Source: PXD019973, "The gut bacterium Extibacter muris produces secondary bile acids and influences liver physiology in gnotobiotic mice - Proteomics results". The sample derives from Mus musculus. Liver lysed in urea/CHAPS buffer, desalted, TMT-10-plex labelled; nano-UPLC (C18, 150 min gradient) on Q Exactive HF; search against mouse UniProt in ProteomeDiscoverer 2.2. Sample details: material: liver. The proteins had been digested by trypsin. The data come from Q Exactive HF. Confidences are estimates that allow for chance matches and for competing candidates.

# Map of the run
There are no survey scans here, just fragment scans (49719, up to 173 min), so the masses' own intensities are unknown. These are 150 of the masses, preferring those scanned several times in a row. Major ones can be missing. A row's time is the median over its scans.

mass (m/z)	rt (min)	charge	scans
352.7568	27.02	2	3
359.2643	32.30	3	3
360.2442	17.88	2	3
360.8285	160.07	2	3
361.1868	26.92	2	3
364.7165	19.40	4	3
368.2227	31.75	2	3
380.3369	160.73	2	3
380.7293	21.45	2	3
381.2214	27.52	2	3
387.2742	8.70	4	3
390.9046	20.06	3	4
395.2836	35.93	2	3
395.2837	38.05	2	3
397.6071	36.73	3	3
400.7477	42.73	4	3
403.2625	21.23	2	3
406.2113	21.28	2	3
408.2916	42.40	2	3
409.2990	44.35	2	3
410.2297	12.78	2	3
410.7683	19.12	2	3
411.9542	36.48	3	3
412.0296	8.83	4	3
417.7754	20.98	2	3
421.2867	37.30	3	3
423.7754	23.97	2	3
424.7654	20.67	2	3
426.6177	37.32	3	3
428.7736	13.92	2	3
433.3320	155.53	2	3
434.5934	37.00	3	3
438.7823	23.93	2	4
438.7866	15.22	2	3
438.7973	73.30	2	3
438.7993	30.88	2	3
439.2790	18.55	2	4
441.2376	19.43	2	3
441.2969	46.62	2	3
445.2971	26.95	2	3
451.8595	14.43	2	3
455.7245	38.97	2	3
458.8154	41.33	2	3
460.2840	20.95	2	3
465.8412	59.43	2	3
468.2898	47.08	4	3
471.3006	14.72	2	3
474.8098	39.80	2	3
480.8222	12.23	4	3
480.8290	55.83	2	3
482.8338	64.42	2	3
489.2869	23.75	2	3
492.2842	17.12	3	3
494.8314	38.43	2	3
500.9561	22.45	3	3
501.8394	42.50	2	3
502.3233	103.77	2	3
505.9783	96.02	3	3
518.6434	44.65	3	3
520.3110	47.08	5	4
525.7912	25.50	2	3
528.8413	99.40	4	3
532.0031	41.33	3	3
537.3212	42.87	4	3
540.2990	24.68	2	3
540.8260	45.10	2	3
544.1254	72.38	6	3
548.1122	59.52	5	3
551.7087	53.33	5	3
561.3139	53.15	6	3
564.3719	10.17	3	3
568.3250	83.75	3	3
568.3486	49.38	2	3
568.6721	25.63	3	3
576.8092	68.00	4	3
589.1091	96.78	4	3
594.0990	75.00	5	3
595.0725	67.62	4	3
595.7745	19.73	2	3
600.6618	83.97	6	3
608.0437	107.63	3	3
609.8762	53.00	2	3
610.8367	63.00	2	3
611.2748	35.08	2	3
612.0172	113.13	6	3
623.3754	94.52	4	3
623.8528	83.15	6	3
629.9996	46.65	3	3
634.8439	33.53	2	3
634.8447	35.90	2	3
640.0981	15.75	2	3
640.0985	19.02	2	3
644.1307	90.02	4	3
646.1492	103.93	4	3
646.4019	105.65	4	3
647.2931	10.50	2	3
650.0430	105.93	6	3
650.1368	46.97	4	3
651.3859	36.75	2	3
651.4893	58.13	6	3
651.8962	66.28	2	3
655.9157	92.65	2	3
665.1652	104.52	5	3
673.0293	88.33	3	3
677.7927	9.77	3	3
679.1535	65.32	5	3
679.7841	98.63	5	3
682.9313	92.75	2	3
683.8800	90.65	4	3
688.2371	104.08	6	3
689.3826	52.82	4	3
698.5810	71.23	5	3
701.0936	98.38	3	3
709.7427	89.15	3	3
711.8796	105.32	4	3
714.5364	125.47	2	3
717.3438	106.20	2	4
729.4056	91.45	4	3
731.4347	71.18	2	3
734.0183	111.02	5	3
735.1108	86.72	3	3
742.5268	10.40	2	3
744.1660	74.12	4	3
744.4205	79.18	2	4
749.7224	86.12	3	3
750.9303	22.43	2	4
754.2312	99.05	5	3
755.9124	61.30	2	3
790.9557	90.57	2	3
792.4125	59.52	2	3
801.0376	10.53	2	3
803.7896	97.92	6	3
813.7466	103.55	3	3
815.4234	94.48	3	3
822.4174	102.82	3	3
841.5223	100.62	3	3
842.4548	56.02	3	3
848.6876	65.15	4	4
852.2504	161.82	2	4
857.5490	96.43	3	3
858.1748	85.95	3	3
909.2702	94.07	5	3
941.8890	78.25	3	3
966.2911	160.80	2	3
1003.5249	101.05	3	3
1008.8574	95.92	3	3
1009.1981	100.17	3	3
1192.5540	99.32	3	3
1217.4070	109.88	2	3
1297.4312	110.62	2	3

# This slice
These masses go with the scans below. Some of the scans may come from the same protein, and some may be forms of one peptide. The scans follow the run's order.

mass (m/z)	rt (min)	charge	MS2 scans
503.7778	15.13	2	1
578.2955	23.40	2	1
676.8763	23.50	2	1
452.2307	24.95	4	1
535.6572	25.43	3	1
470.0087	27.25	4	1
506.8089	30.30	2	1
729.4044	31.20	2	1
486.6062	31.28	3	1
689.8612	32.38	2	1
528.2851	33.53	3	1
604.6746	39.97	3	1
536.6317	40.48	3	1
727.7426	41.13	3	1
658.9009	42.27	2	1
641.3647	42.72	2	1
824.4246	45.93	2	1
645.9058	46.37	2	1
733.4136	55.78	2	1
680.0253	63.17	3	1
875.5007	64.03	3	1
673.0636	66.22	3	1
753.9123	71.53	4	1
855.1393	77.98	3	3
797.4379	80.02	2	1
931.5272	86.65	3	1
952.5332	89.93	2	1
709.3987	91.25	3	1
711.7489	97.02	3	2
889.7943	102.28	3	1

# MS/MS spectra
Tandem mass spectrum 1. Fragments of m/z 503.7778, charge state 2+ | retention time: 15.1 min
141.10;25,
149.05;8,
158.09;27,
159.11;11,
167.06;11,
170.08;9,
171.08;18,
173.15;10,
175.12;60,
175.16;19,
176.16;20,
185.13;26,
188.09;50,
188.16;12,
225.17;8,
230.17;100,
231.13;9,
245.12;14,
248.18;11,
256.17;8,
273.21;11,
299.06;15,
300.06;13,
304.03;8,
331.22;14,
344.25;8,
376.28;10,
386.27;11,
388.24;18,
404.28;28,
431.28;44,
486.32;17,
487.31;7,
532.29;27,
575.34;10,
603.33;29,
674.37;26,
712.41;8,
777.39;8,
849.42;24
Fragment matches: y1 +R = 175.12, b3 +(+229.16)-STN = 532.29, b4 +A = 603.33, b5 +A = 674.37, y1-NH3 = 158.09, y2-NH3 = 245.12, a4 = 575.34, intact tag = 230.17
Best candidate: (+229.16)-STNAAASR
How sure: 98%
Source protein: Arginine and glutamate-rich protein 1 (Arglu1, Q3UL36)

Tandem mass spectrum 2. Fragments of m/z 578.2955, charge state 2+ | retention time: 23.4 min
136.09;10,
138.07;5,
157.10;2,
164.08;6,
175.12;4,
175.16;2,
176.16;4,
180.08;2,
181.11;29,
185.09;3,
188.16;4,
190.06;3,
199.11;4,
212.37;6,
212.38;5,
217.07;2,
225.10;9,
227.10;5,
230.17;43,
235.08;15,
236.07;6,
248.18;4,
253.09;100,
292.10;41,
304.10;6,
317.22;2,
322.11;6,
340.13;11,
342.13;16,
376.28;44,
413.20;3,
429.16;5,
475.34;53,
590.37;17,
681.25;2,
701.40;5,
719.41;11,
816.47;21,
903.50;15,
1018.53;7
Fragment matches: y1 +K(+229.16) = 376.28, y2 +V = 475.34, y3 +D = 590.37, y4 +E = 719.41, y5 +P = 816.47, y6 +S = 903.50, y7 +D = 1018.53, b2 +HD = 253.09, b3 +S = 340.13, b6 +PED = 681.25, y4-H2O = 701.40, b2-H2O = 235.08, b3-H2O = 322.11, a2 = 225.10, internal-SP-CO = 157.10, internal-SP = 185.09, internal-PE-CO = 199.11, internal-PE = 227.10, internal-PED = 342.13, internal-DSPE = 429.16, intact tag = 230.17
Best candidate: HDSPEDVK(+229.16)
How sure: 99%
Source protein: Stress-induced-phosphoprotein 1 (Stip1, Q60864)

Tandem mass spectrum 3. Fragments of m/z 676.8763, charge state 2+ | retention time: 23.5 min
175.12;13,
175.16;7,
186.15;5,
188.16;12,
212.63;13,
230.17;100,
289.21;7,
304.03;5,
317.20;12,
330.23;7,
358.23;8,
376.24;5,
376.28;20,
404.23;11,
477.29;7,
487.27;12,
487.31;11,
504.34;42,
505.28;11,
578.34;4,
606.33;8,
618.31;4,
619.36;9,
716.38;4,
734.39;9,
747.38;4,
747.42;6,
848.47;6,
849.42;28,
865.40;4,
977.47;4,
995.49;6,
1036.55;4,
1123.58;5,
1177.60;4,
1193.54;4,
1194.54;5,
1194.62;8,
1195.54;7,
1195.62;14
Fragment matches: y1 +K(+229.16) = 376.28, y2 +Q = 504.34, y3 +D = 619.36, y4 +Q = 747.42, y5 +T = 848.47, y7 +ST = 1036.55, b1 +(+229.16)-S = 317.20, b2 +S = 404.23, b3 +T = 505.28, b4 +T = 606.33, b5 +Q = 734.39, b6 +D = 849.42, b7 +Q = 977.47, y2-NH3 = 487.31, b3-H2O = 487.27, b5-H2O = 716.38, a1 = 289.21, a2 = 376.24, a3 = 477.29, a4 = 578.34, intact tag = 230.17
Best candidate: (+229.16)-SSTTQDQK(+229.16)
How sure: 99%
Source protein: Actin-binding protein WASF2 (Wasf2, Q8BH43)

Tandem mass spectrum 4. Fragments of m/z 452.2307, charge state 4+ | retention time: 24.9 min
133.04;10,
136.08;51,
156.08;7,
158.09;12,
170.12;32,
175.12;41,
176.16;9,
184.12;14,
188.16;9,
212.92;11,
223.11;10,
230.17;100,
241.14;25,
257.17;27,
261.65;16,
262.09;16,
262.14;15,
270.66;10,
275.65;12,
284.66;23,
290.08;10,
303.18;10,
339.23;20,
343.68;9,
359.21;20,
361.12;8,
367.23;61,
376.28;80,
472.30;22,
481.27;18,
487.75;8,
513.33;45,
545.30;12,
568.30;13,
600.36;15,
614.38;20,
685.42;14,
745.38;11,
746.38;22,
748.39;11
Fragment matches: y1 +K(+229.16) = 376.28, y2 +H = 513.33, y2 2+ = 257.17, y3 +T = 614.38, y4 +A = 685.42, y6 2+ +C(+57.02)E = 487.75, b1 +(+229.16)-H = 367.23, b1 2+ = 184.12, b2 +N = 481.27, b2 2+ = 241.14, b3 +S = 568.30, b3 2+ = 284.66, b3-H2O 2+ = 275.65, a1 = 339.23, internal-TC(+57.02) = 262.09, internal-C(+57.02)E = 290.08, internal-C(+57.02)EA = 361.12, imm. C(cam) = 133.04, imm. Y = 136.08, intact tag = 230.17
Best candidate: (+229.16)-HNSYTC(+57.02)EATHK(+229.16)
How sure: 99%
Source protein: Immunoglobulin kappa constant (Igkc, P01837)

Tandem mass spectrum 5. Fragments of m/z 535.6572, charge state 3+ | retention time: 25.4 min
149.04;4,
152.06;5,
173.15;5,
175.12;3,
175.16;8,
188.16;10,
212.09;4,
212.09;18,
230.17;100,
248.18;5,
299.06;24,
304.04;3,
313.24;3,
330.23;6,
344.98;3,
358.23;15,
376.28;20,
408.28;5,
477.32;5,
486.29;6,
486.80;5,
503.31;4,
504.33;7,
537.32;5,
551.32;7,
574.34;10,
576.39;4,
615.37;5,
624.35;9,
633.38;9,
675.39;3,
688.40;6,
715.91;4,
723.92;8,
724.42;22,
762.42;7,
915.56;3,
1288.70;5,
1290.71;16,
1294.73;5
Fragment matches: y1 +K(+229.16) = 376.28, y2 +Q = 504.33, y3 +E = 633.38, y4 +E = 762.42, b1 +(+229.16)-Q = 358.23, b2 +Q = 486.29, b4 2+ +K(+229.16)E = 486.80, b5 2+ +E = 551.32, y3-H2O = 615.37, a1 = 330.23, intact tag = 230.17
Best candidate: (+229.16)-QQK(+229.16)EEQK(+229.16)
How sure: 99%
Source protein: Arginine and glutamate-rich protein 1 (Arglu1, Q3UL36)

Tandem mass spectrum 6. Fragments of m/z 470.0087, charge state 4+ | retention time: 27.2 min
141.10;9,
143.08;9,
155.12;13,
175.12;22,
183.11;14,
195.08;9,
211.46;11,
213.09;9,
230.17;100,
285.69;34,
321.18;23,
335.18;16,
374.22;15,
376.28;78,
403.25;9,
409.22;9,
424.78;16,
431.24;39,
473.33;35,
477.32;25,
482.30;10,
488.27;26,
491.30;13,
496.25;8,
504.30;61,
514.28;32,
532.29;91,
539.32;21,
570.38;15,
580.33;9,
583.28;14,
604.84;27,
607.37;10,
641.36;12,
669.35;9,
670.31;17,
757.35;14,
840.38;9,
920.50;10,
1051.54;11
Fragment matches: y1 +K(+229.16) = 376.28, y2 +D = 491.30, y3 2+ +K(+229.16) = 424.78, y4 2+ +D = 482.30, y5 2+ +N = 539.32, y6 2+ +M = 604.84, b2 +(+229.16)-GS = 374.22, b3 +G = 431.24, b4 +T = 532.29, b5 +H = 669.35, b5 2+ = 335.18, b4-H2O = 514.28, a3 = 403.25, a4 = 504.30, a5 = 641.36, intact tag = 230.17
Best candidate: (+229.16)-GSGTHMNDK(+229.16)DK(+229.16)
How sure: 99%
Source protein: Basigin (Bsg, P18572)

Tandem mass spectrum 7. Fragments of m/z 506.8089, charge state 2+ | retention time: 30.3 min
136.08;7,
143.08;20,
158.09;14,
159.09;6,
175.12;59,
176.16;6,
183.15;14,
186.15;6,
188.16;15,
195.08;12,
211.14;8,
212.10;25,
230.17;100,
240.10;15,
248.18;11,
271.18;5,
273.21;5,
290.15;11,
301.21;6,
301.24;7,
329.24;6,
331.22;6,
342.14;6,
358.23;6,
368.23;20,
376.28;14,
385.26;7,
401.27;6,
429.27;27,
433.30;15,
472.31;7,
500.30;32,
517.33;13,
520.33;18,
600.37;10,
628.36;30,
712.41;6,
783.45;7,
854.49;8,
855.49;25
Fragment matches: y1 +R = 175.12, y3 +PL = 385.26, y7 = 712.41, b1 +(+229.16)-A = 301.21, b2 +G = 358.23, b3 +A = 429.27, b4 +A = 500.30, b5 +Q = 628.36, y1-NH3 = 158.09, y2-NH3 = 271.18, y3-NH3 = 368.23, a1 = 273.21, a3 = 401.27, a4 = 472.31, a5 = 600.37, intact tag = 230.17
Best candidate: (+229.16)-AGAAQPLR
How sure: 99%
Source protein: Apolipoprotein E (Apoe, P08226)

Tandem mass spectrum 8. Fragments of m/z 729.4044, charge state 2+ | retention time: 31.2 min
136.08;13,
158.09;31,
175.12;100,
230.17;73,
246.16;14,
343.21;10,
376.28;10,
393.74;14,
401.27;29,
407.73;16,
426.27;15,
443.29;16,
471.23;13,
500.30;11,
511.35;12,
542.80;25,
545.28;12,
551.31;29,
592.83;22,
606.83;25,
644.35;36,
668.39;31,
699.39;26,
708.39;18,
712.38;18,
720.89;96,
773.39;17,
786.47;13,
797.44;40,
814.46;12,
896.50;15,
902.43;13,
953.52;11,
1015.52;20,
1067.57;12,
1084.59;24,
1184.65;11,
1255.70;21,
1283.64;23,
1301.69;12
Fragment matches: y1 +R = 175.12, y2 +A = 246.16, y5 +GNQ = 545.28, y6 +V = 644.35, y7 +E = 773.39, y8 +E = 902.43, y9 +L = 1015.52, b2 +(+229.16)-GR = 443.29, b5 +LEE = 814.46, b5 2+ = 407.73, b8 +VGN = 1084.59, b8 2+ = 542.80, b9 2+ +Q = 606.83, y1-NH3 = 158.09, y4-NH3 = 471.23, b2-NH3 = 426.27, b4-NH3 = 668.39, b5-NH3 = 797.44, b6-NH3 = 896.50, b7-NH3 = 953.52, b8-NH3 = 1067.57, a5 = 786.47, parent-NH3 2+ = 720.89, intact tag = 230.17
Best candidate: (+229.16)-GRLEEVGNQAR
How sure: 99%
Source protein: Apolipoprotein E (Apoe, P08226)

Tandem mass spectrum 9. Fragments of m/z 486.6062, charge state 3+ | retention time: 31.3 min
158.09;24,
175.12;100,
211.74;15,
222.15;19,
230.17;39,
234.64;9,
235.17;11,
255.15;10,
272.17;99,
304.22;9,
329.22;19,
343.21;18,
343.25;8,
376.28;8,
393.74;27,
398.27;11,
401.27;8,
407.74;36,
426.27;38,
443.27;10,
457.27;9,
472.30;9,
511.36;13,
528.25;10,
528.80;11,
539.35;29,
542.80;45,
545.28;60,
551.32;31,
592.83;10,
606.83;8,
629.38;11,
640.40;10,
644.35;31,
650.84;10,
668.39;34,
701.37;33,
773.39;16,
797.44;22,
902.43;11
The same neutral mass as scan 8, at another charge and at about the same time. Recurring here: scan 8's b5 2+, b8 2+, b9 2+, y1, y5, y6, y7 and y8.
Fragment matches: y1 +R = 175.12, y5 = 545.28, y6 +V = 644.35, y7 +E = 773.39, y8 +E = 902.43, b2 2+ +(+229.16)-GR = 222.15, b4 2+ +LE = 343.21, b5 2+ +E = 407.74, b6 2+ +V = 457.27, b8 2+ +GN = 542.80, b9 2+ +Q = 606.83, y1-NH3 = 158.09, y5-NH3 = 528.25, b2-NH3 = 426.27, b3-NH3 = 539.35, b4-NH3 = 668.39, b5-NH3 = 797.44, intact tag = 230.17
Best candidate: (+229.16)-GRLEEVGNQAR
How sure: 99%
Source protein: Apolipoprotein E (Apoe, P08226)

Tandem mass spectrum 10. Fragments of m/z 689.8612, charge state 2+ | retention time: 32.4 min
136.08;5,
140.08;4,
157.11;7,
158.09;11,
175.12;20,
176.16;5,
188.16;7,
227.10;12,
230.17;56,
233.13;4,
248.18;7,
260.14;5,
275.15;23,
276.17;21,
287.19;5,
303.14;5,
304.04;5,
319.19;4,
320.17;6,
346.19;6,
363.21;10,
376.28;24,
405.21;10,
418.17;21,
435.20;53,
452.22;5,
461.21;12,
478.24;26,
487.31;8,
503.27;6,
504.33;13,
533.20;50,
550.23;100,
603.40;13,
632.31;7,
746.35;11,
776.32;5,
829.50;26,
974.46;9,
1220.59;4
Fragment matches: y1 +K(+229.16) = 376.28, y2 +Q = 504.33, y3 +V = 603.40, y5 +PE = 829.50, b2 +RY = 320.17, b3 +D = 435.20, b4 +D = 550.23, b6 +PE = 776.32, y2-NH3 = 487.31, b2-NH3 = 303.14, b3-NH3 = 418.17, b4-NH3 = 533.20, internal-PE = 227.10, imm. Y = 136.08, intact tag = 230.17
Best candidate: RYDDPEVQK(+229.16)
How sure: 99%
Source protein: Stress-70 protein, mitochondrial (Hspa9, P38647)

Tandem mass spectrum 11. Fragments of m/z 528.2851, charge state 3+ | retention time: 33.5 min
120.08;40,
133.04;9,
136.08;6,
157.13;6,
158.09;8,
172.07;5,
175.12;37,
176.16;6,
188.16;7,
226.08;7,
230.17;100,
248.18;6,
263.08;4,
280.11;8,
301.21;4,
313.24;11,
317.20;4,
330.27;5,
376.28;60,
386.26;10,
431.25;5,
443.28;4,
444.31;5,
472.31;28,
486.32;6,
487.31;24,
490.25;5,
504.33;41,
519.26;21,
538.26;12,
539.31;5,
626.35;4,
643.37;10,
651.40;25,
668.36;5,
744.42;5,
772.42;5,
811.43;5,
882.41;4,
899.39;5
Fragment matches: y1 +K(+229.16) = 376.28, y2 +Q = 504.33, y3 +F = 651.40, y4 +C(+57.02) = 811.43, b2 +NK(+229.16) = 472.31, b4 +GN = 643.37, b5 +E = 772.42, y2-H2O = 486.32, y2-NH3 = 487.31, b4-NH3 = 626.35, a2 = 444.31, a5 = 744.42, internal-GN = 172.07, imm. F = 120.08, imm. C(cam) = 133.04, intact tag = 230.17
Best candidate: NK(+229.16)GNEC(+57.02)FQK(+229.16)
How sure: 99%
Source protein: Stress-induced-phosphoprotein 1 (Stip1, Q60864)

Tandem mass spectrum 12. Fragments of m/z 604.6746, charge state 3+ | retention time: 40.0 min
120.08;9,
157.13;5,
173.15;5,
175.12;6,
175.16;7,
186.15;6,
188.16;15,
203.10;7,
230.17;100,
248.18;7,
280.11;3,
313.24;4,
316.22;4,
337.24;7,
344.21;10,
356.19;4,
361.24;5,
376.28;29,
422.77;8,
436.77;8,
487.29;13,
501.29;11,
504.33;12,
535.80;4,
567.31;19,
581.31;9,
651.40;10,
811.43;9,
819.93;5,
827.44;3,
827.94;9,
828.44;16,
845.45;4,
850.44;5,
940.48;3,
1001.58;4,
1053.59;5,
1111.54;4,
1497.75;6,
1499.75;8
Compared with scan 11, this peptide measures about 229.17 Da heavier. Shared peaks include scan 11's y1, y2, y3 and y4. Moved by the same mass: scan 11's b5 to 1001.58.
Fragment matches: y1 +K(+229.16) = 376.28, y2 +Q = 504.33, y3 +F = 651.40, y4 +C(+57.02) = 811.43, y5 +E = 940.48, y7 +GN = 1111.54, b1 +(+229.16)-N = 344.21, b4 2+ +K(+229.16)GN = 436.77, b5 +E = 1001.58, b5 2+ = 501.29, b6 2+ +C(+57.02) = 581.31, a1 = 316.22, imm. F = 120.08, intact tag = 230.17
Best candidate: (+229.16)-NK(+229.16)GNEC(+57.02)FQK(+229.16)
How sure: 99%
Source protein: Stress-induced-phosphoprotein 1 (Stip1, Q60864)

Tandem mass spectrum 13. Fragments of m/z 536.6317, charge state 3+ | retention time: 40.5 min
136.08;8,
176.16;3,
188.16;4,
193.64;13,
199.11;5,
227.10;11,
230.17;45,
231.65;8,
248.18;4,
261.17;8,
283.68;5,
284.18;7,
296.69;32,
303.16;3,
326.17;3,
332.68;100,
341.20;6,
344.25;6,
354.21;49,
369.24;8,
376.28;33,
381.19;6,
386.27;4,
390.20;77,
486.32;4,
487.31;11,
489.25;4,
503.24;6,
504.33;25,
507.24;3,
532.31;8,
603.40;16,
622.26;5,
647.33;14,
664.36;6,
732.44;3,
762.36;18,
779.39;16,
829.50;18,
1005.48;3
Compared with scan 10, this peptide measures about 229.17 Da heavier. Recurring here: that scan's y1, y2, y3 and y5. Moved by the same mass: that scan's b3 to 664.36, b4 to 779.39, b6 to 1005.48.
Fragment matches: y1 +K(+229.16) = 376.28, y2 +Q = 504.33, y3 +V = 603.40, y4 +E = 732.44, y5 +P = 829.50, b1 +(+229.16)-R = 386.27, b1 2+ = 193.64, b3 +YD = 664.36, b3 2+ = 332.68, b4 +D = 779.39, b4 2+ = 390.20, b6 +PE = 1005.48, b6 2+ = 503.24, y2-H2O = 486.32, y2-NH3 = 487.31, b2-NH3 = 532.31, b3-NH3 = 647.33, b4-NH3 = 762.36, b4-H2O 2+ = 381.19, internal-PE-CO = 199.11, internal-PE = 227.10, internal-PEV = 326.17, imm. Y = 136.08, intact tag = 230.17
Best candidate: (+229.16)-RYDDPEVQK(+229.16)
How sure: 99%
Source protein: Stress-70 protein, mitochondrial (Hspa9, P38647)

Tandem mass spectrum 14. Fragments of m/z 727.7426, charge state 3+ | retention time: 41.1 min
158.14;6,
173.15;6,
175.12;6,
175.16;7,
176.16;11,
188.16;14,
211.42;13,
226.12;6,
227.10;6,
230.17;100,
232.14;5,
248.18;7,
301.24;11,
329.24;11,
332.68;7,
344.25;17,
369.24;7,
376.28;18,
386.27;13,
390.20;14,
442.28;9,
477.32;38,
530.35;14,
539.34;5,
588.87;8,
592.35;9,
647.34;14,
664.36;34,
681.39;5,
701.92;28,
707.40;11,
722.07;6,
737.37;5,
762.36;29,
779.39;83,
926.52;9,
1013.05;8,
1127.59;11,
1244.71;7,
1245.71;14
Relative to scan 13, the neutral mass is about 573.33 Da heavier. Shared peaks include scan 13's b1, b3, b3 2+, b4, b4 2+ and y1.
Fragment matches: y1 +K(+229.16) = 376.28, y2 +T = 477.32, y3 +D = 592.35, y5 2+ +QK(+229.16) = 539.34, y6 2+ +V = 588.87, y8 2+ +PE = 701.92, b1 +(+229.16)-R = 386.27, b3 +YD = 664.36, b3 2+ = 332.68, b4 +D = 779.39, b4 2+ = 390.20, b3-NH3 = 647.34, b4-NH3 = 762.36, parent-NH3 3+ = 722.07, internal-PE = 227.10, internal-PEVQK(+229.16)D = 926.52, intact tag = 230.17
Best candidate: (+229.16)-RYDDPEVQK(+229.16)DTK(+229.16)
How sure: 99%
Source protein: Stress-70 protein, mitochondrial (Hspa9, P38647)

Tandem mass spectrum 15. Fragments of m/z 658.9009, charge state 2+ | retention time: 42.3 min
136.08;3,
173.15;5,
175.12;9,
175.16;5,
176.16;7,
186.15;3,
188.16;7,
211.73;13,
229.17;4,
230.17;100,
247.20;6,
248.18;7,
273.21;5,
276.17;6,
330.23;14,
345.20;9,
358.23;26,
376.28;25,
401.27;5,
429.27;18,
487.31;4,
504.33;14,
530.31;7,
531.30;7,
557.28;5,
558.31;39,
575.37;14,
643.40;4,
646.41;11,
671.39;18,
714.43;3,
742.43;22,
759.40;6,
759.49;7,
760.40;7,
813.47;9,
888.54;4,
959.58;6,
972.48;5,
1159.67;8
Fragment matches: y1 +K(+229.16) = 376.28, y2 +Q = 504.33, y3 +A = 575.37, y4 +A = 646.41, y5 +L = 759.49, y6 +E = 888.54, y7 +A = 959.58, b1 +(+229.16)-Q = 358.23, b2 +A = 429.27, b3 +E = 558.31, b4 +L = 671.39, b5 +A = 742.43, b6 +A = 813.47, y2-NH3 = 487.31, a1 = 330.23, a2 = 401.27, a3 = 530.31, a4 = 643.40, a5 = 714.43, intact tag = 230.17
Best candidate: (+229.16)-QAELAAQK(+229.16)
How sure: 99%
Source protein: Arginine and glutamate-rich protein 1 (Arglu1, Q3UL36)

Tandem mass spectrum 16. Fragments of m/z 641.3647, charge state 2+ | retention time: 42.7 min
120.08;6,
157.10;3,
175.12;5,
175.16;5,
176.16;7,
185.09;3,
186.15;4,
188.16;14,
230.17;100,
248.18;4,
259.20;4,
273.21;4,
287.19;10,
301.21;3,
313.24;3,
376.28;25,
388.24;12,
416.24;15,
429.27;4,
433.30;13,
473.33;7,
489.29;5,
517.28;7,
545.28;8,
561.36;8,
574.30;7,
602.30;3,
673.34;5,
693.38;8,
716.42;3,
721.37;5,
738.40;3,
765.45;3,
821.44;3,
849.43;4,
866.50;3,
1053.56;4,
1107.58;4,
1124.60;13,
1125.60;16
Fragment matches: y1 +K(+229.16) = 376.28, y2 +G = 433.30, y3 +Q = 561.36, y5 +GF = 765.45, y6 +T = 866.50, b1 +(+229.16)-G = 287.19, b2 +E = 416.24, b3 +T = 517.28, b4 +G = 574.30, b5 +F = 721.37, b6 +Q = 849.43, a1 = 259.20, a2 = 388.24, a3 = 489.29, a5 = 693.38, a6 = 821.44, imm. F = 120.08, intact tag = 230.17
Best candidate: (+229.16)-GETGFQGK(+229.16)
How sure: 99%
Source protein: Collagen alpha-1(V) chain (Col5a1, O88207) (or a close relative)

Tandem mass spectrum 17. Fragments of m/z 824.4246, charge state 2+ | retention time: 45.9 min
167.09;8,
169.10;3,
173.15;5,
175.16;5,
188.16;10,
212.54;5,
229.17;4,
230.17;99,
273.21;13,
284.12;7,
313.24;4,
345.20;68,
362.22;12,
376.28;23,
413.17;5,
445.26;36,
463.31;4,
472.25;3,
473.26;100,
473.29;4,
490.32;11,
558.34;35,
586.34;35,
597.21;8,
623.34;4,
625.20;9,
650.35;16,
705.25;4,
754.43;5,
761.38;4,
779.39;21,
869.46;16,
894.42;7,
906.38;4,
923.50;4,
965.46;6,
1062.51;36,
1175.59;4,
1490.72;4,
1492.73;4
Fragment matches: y1 +K(+229.16) = 376.28, y2 +N = 490.32, y3 +C(+57.02) = 650.35, y4 +E = 779.39, y5 +D = 894.42, y6 +A = 965.46, y7 +P = 1062.51, y8 +L = 1175.59, b1 +(+229.16)-D = 345.20, b2 +Q = 473.26, b3 +L = 586.34, b5 +PA = 754.43, b6 +D = 869.46, y2-NH3 = 473.29, y4-H2O = 761.38, a2 = 445.26, a3 = 558.34, internal-PA = 169.10, internal-PAD = 284.12, internal-PADE = 413.17, intact tag = 230.17
Best candidate: (+229.16)-DQLPADEC(+57.02)NK(+229.16)
How sure: 99%
Source protein: Stress-70 protein, mitochondrial (Hspa9, P38647)

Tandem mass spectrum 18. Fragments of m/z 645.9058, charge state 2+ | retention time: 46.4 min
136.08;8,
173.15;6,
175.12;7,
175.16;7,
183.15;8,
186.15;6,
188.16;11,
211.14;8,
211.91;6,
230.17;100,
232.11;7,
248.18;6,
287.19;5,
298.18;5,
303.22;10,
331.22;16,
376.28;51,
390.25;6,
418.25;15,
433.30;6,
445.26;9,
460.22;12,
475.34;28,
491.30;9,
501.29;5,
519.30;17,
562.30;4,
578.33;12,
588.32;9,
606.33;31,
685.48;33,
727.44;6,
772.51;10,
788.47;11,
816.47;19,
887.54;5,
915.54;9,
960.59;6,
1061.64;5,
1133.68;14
Fragment matches: y1 +K(+229.16) = 376.28, y2 +V = 475.34, y4 +PI = 685.48, y5 +S = 772.51, y7 +ST = 960.59, b1 +(+229.16)-T = 331.22, b2 +S = 418.25, b3 +T = 519.30, b4 +S = 606.33, b6 +PI = 816.47, b7 +V = 915.54, b3-H2O = 501.29, b4-H2O = 588.32, a1 = 303.22, a2 = 390.25, a3 = 491.30, a4 = 578.33, a6 = 788.47, a7 = 887.54, internal-PI-CO = 183.15, internal-PI = 211.14, internal-SPI = 298.18, intact tag = 230.17
Best candidate: (+229.16)-TSTSPIVK(+229.16)
How sure: 99%
Source protein: Immunoglobulin kappa constant (Igkc, P01837)

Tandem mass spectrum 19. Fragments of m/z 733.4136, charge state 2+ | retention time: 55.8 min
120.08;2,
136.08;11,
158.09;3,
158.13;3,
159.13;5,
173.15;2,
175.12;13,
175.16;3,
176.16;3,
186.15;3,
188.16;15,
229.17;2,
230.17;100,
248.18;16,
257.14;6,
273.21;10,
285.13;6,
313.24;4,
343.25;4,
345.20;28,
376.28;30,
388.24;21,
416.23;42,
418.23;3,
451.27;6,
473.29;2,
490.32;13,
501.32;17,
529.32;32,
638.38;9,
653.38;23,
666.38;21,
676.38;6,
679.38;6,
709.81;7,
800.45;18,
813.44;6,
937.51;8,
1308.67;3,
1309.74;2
Fragment matches: y1 +K(+229.16) = 376.28, y2 +N = 490.32, y3 +Y = 653.38, y4 +F = 800.45, y5 +H = 937.51, b1 +(+229.16)-D = 345.20, b2 +A = 416.23, b3 +I = 529.32, b4 +H = 666.38, b5 +F = 813.44, y2-NH3 = 473.29, a2 = 388.24, a3 = 501.32, a4 = 638.38, internal-HF-CO = 257.14, internal-HF = 285.13, imm. F = 120.08, imm. Y = 136.08, intact tag = 230.17
Best candidate: (+229.16)-DAIHFYNK(+229.16)
How sure: 99%
Source protein: Stress-induced-phosphoprotein 1 (Stip1, Q60864)

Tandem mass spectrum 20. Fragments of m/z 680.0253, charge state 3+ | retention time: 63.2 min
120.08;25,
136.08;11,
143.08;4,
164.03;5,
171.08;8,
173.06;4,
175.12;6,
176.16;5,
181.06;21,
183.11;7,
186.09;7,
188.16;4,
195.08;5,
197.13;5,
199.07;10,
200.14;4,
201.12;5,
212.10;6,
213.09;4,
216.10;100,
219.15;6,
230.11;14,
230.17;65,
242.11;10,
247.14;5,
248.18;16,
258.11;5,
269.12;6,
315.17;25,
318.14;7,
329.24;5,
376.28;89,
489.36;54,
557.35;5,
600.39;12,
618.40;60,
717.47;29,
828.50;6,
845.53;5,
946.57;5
Fragment matches: y1 +K(+229.16) = 376.28, y2 +I = 489.36, y3 +E = 618.40, y4 +V = 717.47, y5 +Q = 845.53, y6 +T = 946.57, b2 +SQ = 216.10, b3 +V = 315.17, y3-H2O = 600.39, y5-NH3 = 828.50, b2-NH3 = 199.07, internal-AA = 143.08, internal-DG = 173.06, internal-GQ = 186.09, internal-QT-H2O = 212.10, internal-VF-CO = 219.15, internal-QT = 230.11, internal-VF = 247.14, internal-AAD = 258.11, imm. F = 120.08, intact tag = 230.17
Best candidate: SQVFSTAADGQTQVEIK(+229.16)
How sure: 99%
Source protein: Stress-70 protein, mitochondrial (Hspa9, P38647)

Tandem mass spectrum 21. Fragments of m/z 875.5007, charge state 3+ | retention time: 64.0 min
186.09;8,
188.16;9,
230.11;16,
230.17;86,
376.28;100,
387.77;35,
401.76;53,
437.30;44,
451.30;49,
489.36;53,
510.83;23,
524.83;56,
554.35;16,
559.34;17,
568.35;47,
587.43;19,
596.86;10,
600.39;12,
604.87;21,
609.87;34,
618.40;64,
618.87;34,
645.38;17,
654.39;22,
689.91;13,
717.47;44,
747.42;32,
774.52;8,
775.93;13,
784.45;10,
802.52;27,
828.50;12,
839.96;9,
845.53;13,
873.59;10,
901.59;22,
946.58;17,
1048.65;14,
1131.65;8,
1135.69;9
Relative to scan 20, this peptide measures about 586.43 Da heavier. The peaks in common include that scan's y1, y2, y3, y4, y5 and y6. Moved by the same mass: that scan's b2 to 802.52 (b3 here), b3 to 901.59 (b4 here).
Fragment matches: y1 +K(+229.16) = 376.28, y2 +I = 489.36, y3 +E = 618.40, y4 +V = 717.47, y5 +Q = 845.53, y6 +T = 946.58, y8 +GQ = 1131.65, b1 +(+229.16)-K(+229.16) = 587.43, b3 +SQ = 802.52, b3 2+ = 401.76, b4 +V = 901.59, b4 2+ = 451.30, b5 +F = 1048.65, b5 2+ = 524.83, b6 +S = 1135.69, b6 2+ = 568.35, b7 2+ +T = 618.87, b8 2+ +A = 654.39, b9 2+ +A = 689.91, b10 2+ +D = 747.42, b11 2+ +G = 775.93, b12 2+ +Q = 839.96, y3-H2O = 600.39, y5-NH3 = 828.50, b6-H2O 2+ = 559.34, b7-H2O 2+ = 609.87, b8-H2O 2+ = 645.38, a3 = 774.52, a4 = 873.59, internal-GQ = 186.09, internal-QT = 230.11, intact tag = 230.17
Best candidate: (+229.16)-K(+229.16)SQVFSTAADGQTQVEIK(+229.16)
How sure: 99%
Source protein: Stress-70 protein, mitochondrial (Hspa9, P38647)

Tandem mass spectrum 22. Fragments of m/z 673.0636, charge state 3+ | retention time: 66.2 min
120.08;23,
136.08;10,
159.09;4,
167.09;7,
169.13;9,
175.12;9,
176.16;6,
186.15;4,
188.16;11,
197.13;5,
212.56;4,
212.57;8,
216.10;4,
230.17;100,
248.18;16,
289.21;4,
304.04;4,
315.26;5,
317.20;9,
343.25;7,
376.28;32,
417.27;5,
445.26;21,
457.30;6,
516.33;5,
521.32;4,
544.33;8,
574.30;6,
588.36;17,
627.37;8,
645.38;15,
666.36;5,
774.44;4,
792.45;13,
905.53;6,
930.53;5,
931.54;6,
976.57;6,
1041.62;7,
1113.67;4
Fragment matches: y1 +K(+229.16) = 376.28, y3 +PD = 588.36, y7 = 1041.62, y7 2+ = 521.32, b1 +(+229.16)-S = 317.20, b2 +Q = 445.26, b3 +V = 544.33, b4 +T = 645.38, b5 +F = 792.45, b6 +L = 905.53, b7 +A = 976.57, b4-H2O = 627.37, b5-H2O = 774.44, a1 = 289.21, a2 = 417.27, a3 = 516.33, internal-PV-CO = 169.13, internal-PV = 197.13, internal-PVTRPD = 666.36, imm. F = 120.08, intact tag = 230.17
Best candidate: (+229.16)-SQVTFLAPVTRPDK(+229.16)
How sure: 99%
Source protein: Oxaloacetate tautomerase Fahd2a, mitochondrial (Fahd2a, Q3TC72)

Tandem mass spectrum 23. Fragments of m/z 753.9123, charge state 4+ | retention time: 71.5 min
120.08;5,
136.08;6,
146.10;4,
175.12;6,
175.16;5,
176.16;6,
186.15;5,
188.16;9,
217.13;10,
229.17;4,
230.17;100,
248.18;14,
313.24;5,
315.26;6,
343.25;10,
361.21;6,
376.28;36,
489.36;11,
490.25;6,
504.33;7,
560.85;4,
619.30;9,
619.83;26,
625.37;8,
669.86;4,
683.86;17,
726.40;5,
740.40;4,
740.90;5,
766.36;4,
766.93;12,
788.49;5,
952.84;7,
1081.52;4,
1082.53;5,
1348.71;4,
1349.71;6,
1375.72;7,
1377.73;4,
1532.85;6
Fragment matches: y1 +K(+229.16) = 376.28, y2 +L = 489.36, y5 2+ +C(+57.02)NK(+229.16) = 560.85, y6 2+ +E = 625.37, y9 +PAD = 1532.85, y9 2+ = 766.93, b1 +(+229.16)-M = 361.21, b2 +E = 490.25, b3 +E = 619.30, b4 +F = 766.36, b6 2+ +K(+229.16)D = 619.83, b7 2+ +Q = 683.86, b8 2+ +L = 740.40, b7-H2O = 1348.71, imm. F = 120.08, intact tag = 230.17, b8 2+ M+1 = 740.90, b7-H2O M+1 = 1349.71
Best candidate: (+229.16)-MEEFK(+229.16)DQLPADEC(+57.02)NK(+229.16)LK(+229.16) picked at isotope +1
How sure: 98%
Source protein: Stress-70 protein, mitochondrial (Hspa9, P38647)

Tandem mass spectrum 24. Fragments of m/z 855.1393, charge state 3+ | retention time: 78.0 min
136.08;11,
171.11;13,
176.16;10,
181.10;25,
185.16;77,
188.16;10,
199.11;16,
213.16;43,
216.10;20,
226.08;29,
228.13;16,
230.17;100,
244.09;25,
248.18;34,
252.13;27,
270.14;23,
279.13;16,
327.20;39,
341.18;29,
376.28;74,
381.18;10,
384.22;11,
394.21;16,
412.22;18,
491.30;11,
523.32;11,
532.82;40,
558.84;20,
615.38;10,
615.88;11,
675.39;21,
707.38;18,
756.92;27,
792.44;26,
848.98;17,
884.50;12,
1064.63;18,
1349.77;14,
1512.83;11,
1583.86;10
Fragment matches: y1 +K(+229.16) = 376.28, y2 +D = 491.30, y4 +SE = 707.38, y5 +K(+229.16) = 1064.63, y5 2+ = 532.82, y8 +GLD = 1349.77, y8 2+ = 675.39, y9 +Y = 1512.83, y9 2+ = 756.92, y10 +A = 1583.86, y10 2+ = 792.44, y11 2+ +L = 848.98, y12 2+ +A = 884.50, b2 +VI = 213.16, b3 +N = 327.20, a2 = 185.16, internal-GL = 171.11, internal-PT-H2O = 181.10, internal-PT = 199.11, internal-NE-CO = 216.10, internal-NE-H2O = 226.08, internal-IN = 228.13, internal-NE = 244.09, internal-PTA-H2O = 252.13, internal-PTA = 270.14, internal-PTAA = 341.18, internal-PTAAA = 412.22, imm. Y = 136.08, intact tag = 230.17
Best candidate: VINEPTAAALAYGLDK(+229.16)SEDK(+229.16)
How sure: 99%
Source protein: Stress-70 protein, mitochondrial (Hspa9, P38647)

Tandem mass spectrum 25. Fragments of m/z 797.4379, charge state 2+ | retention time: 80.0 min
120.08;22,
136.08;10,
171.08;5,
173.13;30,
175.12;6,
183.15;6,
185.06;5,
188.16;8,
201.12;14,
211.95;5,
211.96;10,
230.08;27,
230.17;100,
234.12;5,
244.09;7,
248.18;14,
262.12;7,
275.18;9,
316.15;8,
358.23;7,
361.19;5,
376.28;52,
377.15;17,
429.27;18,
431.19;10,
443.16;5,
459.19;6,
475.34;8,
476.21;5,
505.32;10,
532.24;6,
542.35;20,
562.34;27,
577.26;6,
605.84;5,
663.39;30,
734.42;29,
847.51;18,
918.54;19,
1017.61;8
Fragment matches: y1 +K(+229.16) = 376.28, y2 +E = 505.32, y3 +G = 562.34, y4 +T = 663.39, y5 +A = 734.42, y6 +L = 847.51, y7 +A = 918.54, y8 +V = 1017.61, b2 +TV = 201.12, b3 +D = 316.15, b5 +NF = 577.26, a2 = 173.13, internal-DN = 230.08, internal-NF-CO = 234.12, internal-NF = 262.12, internal-NFV = 361.19, internal-DNF = 377.15, internal-VDNF = 476.21, imm. F = 120.08, intact tag = 230.17
Best candidate: TVDNFVALATGEK(+229.16)
How sure: 99%
Source protein: Peptidyl-prolyl cis-trans isomerase B (Ppib, P24369)

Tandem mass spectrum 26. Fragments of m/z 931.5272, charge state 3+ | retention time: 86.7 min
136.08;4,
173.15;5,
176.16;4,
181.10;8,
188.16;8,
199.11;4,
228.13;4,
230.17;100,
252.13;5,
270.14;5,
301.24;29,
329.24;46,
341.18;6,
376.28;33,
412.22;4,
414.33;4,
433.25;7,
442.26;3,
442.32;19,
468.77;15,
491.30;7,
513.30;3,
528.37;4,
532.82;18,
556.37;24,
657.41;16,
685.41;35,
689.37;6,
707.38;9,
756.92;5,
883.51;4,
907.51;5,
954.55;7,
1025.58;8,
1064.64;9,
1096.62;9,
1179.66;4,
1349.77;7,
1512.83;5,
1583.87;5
Relative to scan 24, the neutral mass is about 229.16 Da heavier. Shared peaks include scan 24's y2, y4, y5, y5 2+, y8, y9, y9 2+ and y10. Shifted by that mass: scan 24's b2 to 442.32, b3 to 556.37.
Fragment matches: y1 +K(+229.16) = 376.28, y2 +D = 491.30, y4 +SE = 707.38, y5 +K(+229.16) = 1064.64, y5 2+ = 532.82, y6 +D = 1179.66, y8 +GL = 1349.77, y9 +Y = 1512.83, y9 2+ = 756.92, y10 +A = 1583.87, b1 +(+229.16)-V = 329.24, b2 +I = 442.32, b3 +N = 556.37, b4 +E = 685.41, b6 +PT = 883.51, b7 +A = 954.55, b8 +A = 1025.58, b9 +A = 1096.62, y4-H2O = 689.37, a1 = 301.24, a2 = 414.33, a3 = 528.37, a4 = 657.41, internal-PT-H2O = 181.10, internal-PT = 199.11, internal-IN = 228.13, internal-PTA-H2O = 252.13, internal-PTA = 270.14, internal-PTAA = 341.18, internal-PTAAA = 412.22, imm. Y = 136.08, intact tag = 230.17
Best candidate: (+229.16)-VINEPTAAALAYGLDK(+229.16)SEDK(+229.16)
How sure: 99%
Source protein: Stress-70 protein, mitochondrial (Hspa9, P38647)

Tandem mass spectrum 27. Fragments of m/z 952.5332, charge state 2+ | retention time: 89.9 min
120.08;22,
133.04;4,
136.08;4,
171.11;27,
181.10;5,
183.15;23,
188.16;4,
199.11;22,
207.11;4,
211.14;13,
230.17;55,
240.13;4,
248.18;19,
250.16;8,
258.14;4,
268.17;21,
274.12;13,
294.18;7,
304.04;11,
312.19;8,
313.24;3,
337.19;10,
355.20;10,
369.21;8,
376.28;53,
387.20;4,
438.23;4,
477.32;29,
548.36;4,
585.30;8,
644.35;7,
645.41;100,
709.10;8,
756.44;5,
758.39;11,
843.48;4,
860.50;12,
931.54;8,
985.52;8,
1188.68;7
Fragment matches: y1 +K(+229.16) = 376.28, y2 +T = 477.32, y3 +A = 548.36, y4 +P = 645.41, y6 +SQ = 860.50, y7 +A = 931.54, y10 +GSL = 1188.68, b2 +TP = 199.11, b3 +I = 312.19, b4 +G = 369.21, y5-NH3 = 756.44, y6-NH3 = 843.48, b2-H2O = 181.10, b3-H2O = 294.18, b5-H2O = 438.23, b6-H2O = 585.30, a2 = 171.11, internal-PI-CO = 183.15, internal-PI = 211.14, internal-IGS-H2O = 240.13, internal-IGS = 258.14, internal-PIG = 268.17, internal-PIGS = 355.20, imm. F = 120.08, intact tag = 230.17
Best candidate: TPIGSFLGSLASQPATK(+229.16)
How sure: 99%
Source protein: Acetyl-CoA acetyltransferase, mitochondrial (Acat1, Q8QZT1)

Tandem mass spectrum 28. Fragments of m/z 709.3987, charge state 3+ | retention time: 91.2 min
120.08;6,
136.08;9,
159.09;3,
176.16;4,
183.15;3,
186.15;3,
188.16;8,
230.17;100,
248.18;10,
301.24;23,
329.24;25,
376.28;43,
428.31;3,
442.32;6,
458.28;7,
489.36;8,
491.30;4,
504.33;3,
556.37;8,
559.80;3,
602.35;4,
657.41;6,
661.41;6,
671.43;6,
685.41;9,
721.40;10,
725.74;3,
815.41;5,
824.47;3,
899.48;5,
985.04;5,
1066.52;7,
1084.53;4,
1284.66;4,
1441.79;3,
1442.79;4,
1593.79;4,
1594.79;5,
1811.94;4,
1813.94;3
Fragment matches: -
Best candidate: no peptide assigned

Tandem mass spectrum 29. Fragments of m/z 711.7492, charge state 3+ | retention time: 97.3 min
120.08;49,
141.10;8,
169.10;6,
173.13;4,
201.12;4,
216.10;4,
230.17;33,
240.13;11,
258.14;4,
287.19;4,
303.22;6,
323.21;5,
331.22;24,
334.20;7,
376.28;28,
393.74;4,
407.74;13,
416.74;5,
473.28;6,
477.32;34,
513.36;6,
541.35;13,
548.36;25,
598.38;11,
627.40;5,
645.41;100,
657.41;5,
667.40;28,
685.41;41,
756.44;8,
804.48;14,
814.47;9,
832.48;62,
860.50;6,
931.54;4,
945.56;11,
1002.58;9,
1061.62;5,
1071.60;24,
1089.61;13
Relative to scan 27, the neutral mass is about 229.17 Da heavier. The peaks in common include that scan's y1, y2, y3, y4, y6 and y7. Moved by the same mass: that scan's b3 to 541.35, b4 to 598.38.
Fragment matches: y1 +K(+229.16) = 376.28, y2 +T = 477.32, y3 +A = 548.36, y4 +P = 645.41, y4 2+ = 323.21, y6 +SQ = 860.50, y7 +A = 931.54, b1 +(+229.16)-T = 331.22, b3 +PI = 541.35, b4 +G = 598.38, b5 +S = 685.41, b6 +F = 832.48, b7 +L = 945.56, b8 +G = 1002.58, b9 +S = 1089.61, y4-H2O = 627.40, y5-NH3 = 756.44, b5-H2O = 667.40, b6-H2O = 814.47, b9-H2O = 1071.60, a1 = 303.22, a3 = 513.36, a5 = 657.41, a6 = 804.48, a9 = 1061.62, internal-PA-CO = 141.10, internal-PA = 169.10, internal-SL-CO = 173.13, internal-SL = 201.12, internal-SQ = 216.10, internal-IGS-H2O = 240.13, internal-IGS = 258.14, imm. F = 120.08, intact tag = 230.17
Best candidate: (+229.16)-TPIGSFLGSLASQPATK(+229.16)
How sure: 99%
Source protein: Acetyl-CoA acetyltransferase, mitochondrial (Acat1, Q8QZT1)

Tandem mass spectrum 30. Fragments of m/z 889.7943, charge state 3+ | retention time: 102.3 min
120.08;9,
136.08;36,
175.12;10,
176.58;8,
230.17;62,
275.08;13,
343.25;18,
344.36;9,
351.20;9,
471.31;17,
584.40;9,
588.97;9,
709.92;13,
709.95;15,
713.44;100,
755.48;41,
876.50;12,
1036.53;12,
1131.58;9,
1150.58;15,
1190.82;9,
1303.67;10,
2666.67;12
Fragment matches: y1 +R = 175.12, y7 = 755.48, y10 +SC(+57.02)E = 1131.58, y12 +AT = 1303.67, b1 +(+229.16)-L = 343.25, b2 +Q = 471.31, b3 +L = 584.40, b4 +E = 713.44, b5 +Y = 876.50, b6 +C(+57.02) = 1036.53, b7 +N = 1150.58, internal-C(+57.02)N = 275.08, imm. Y = 136.08, intact tag = 230.17
Best candidate: (+229.16)-LQLEYC(+57.02)NLTATSC(+57.02)EPLASVLR
How sure: 99%
Source protein: Ribonuclease inhibitor (Rnh1, Q91VI7)

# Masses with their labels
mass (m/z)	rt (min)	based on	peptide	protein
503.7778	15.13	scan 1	(+229.16)-STNAAASR	Arglu1
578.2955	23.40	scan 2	HDSPEDVK(+229.16)	Stip1
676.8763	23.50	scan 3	(+229.16)-SSTTQDQK(+229.16)	Wasf2
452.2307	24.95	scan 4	(+229.16)-HNSYTC(+57.02)EATHK(+229.16)	Igkc
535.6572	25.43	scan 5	(+229.16)-QQK(+229.16)EEQK(+229.16)	Arglu1
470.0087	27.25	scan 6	(+229.16)-GSGTHMNDK(+229.16)DK(+229.16)	Bsg
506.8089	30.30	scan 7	(+229.16)-AGAAQPLR	Apoe
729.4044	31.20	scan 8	(+229.16)-GRLEEVGNQAR	Apoe
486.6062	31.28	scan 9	(+229.16)-GRLEEVGNQAR	Apoe
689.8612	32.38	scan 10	RYDDPEVQK(+229.16)	Hspa9
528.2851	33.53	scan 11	NK(+229.16)GNEC(+57.02)FQK(+229.16)	Stip1
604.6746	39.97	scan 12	(+229.16)-NK(+229.16)GNEC(+57.02)FQK(+229.16)	Stip1
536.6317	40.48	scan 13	(+229.16)-RYDDPEVQK(+229.16)	Hspa9
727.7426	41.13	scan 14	(+229.16)-RYDDPEVQK(+229.16)DTK(+229.16)	Hspa9
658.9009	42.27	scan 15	(+229.16)-QAELAAQK(+229.16)	Arglu1
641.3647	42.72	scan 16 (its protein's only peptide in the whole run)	(+229.16)-GETGFQGK(+229.16)	Col5a1 (or a close relative) (rests on one peptide)
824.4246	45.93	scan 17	(+229.16)-DQLPADEC(+57.02)NK(+229.16)	Hspa9
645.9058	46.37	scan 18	(+229.16)-TSTSPIVK(+229.16)	Igkc
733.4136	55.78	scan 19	(+229.16)-DAIHFYNK(+229.16)	Stip1
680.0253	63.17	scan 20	SQVFSTAADGQTQVEIK(+229.16)	Hspa9
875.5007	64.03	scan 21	(+229.16)-K(+229.16)SQVFSTAADGQTQVEIK(+229.16)	Hspa9
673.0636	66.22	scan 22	(+229.16)-SQVTFLAPVTRPDK(+229.16)	Fahd2a
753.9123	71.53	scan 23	(+229.16)-MEEFK(+229.16)DQLPADEC(+57.02)NK(+229.16)LK(+229.16) picked at isotope +1	Hspa9
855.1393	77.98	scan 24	VINEPTAAALAYGLDK(+229.16)SEDK(+229.16)	Hspa9
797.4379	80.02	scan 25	TVDNFVALATGEK(+229.16)	Ppib
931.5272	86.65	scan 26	(+229.16)-VINEPTAAALAYGLDK(+229.16)SEDK(+229.16)	Hspa9
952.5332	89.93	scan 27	TPIGSFLGSLASQPATK(+229.16)	Acat1
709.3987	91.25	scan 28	unknown	-
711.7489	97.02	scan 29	(+229.16)-TPIGSFLGSLASQPATK(+229.16)	Acat1
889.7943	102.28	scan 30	(+229.16)-LQLEYC(+57.02)NLTATSC(+57.02)EPLASVLR	Rnh1

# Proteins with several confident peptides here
- Scans 1, 5 and 15: 3 peptides of Arginine and glutamate-rich protein 1 (Arglu1, Q3UL36). These scans cover residues 60-67, 179-186 and 245-251 of its 271 residues.
- Scans 2, 11, 12 and 19: 3 peptides of Stress-induced-phosphoprotein 1 (Stip1, Q60864). These scans cover residues 318-325, 365-373 and 479-486 of its 543 residues.
- Scans 4 and 18: 2 peptides of Immunoglobulin kappa constant (Igkc, P01837). These scans cover residues 82-100 of its 107 residues.
- Scans 7, 8 and 9: 2 peptides of Apolipoprotein E (Apoe, P08226). These scans cover residues 207-214 and 226-236 of its 311 residues.
- Scans 10, 13, 14, 17, 20, 21, 23, 24 and 26: 7 peptides of Stress-70 protein, mitochondrial (Hspa9, P38647). These scans cover residues 127-138, 219-238, 468-485 and 596-612 of its 679 residues.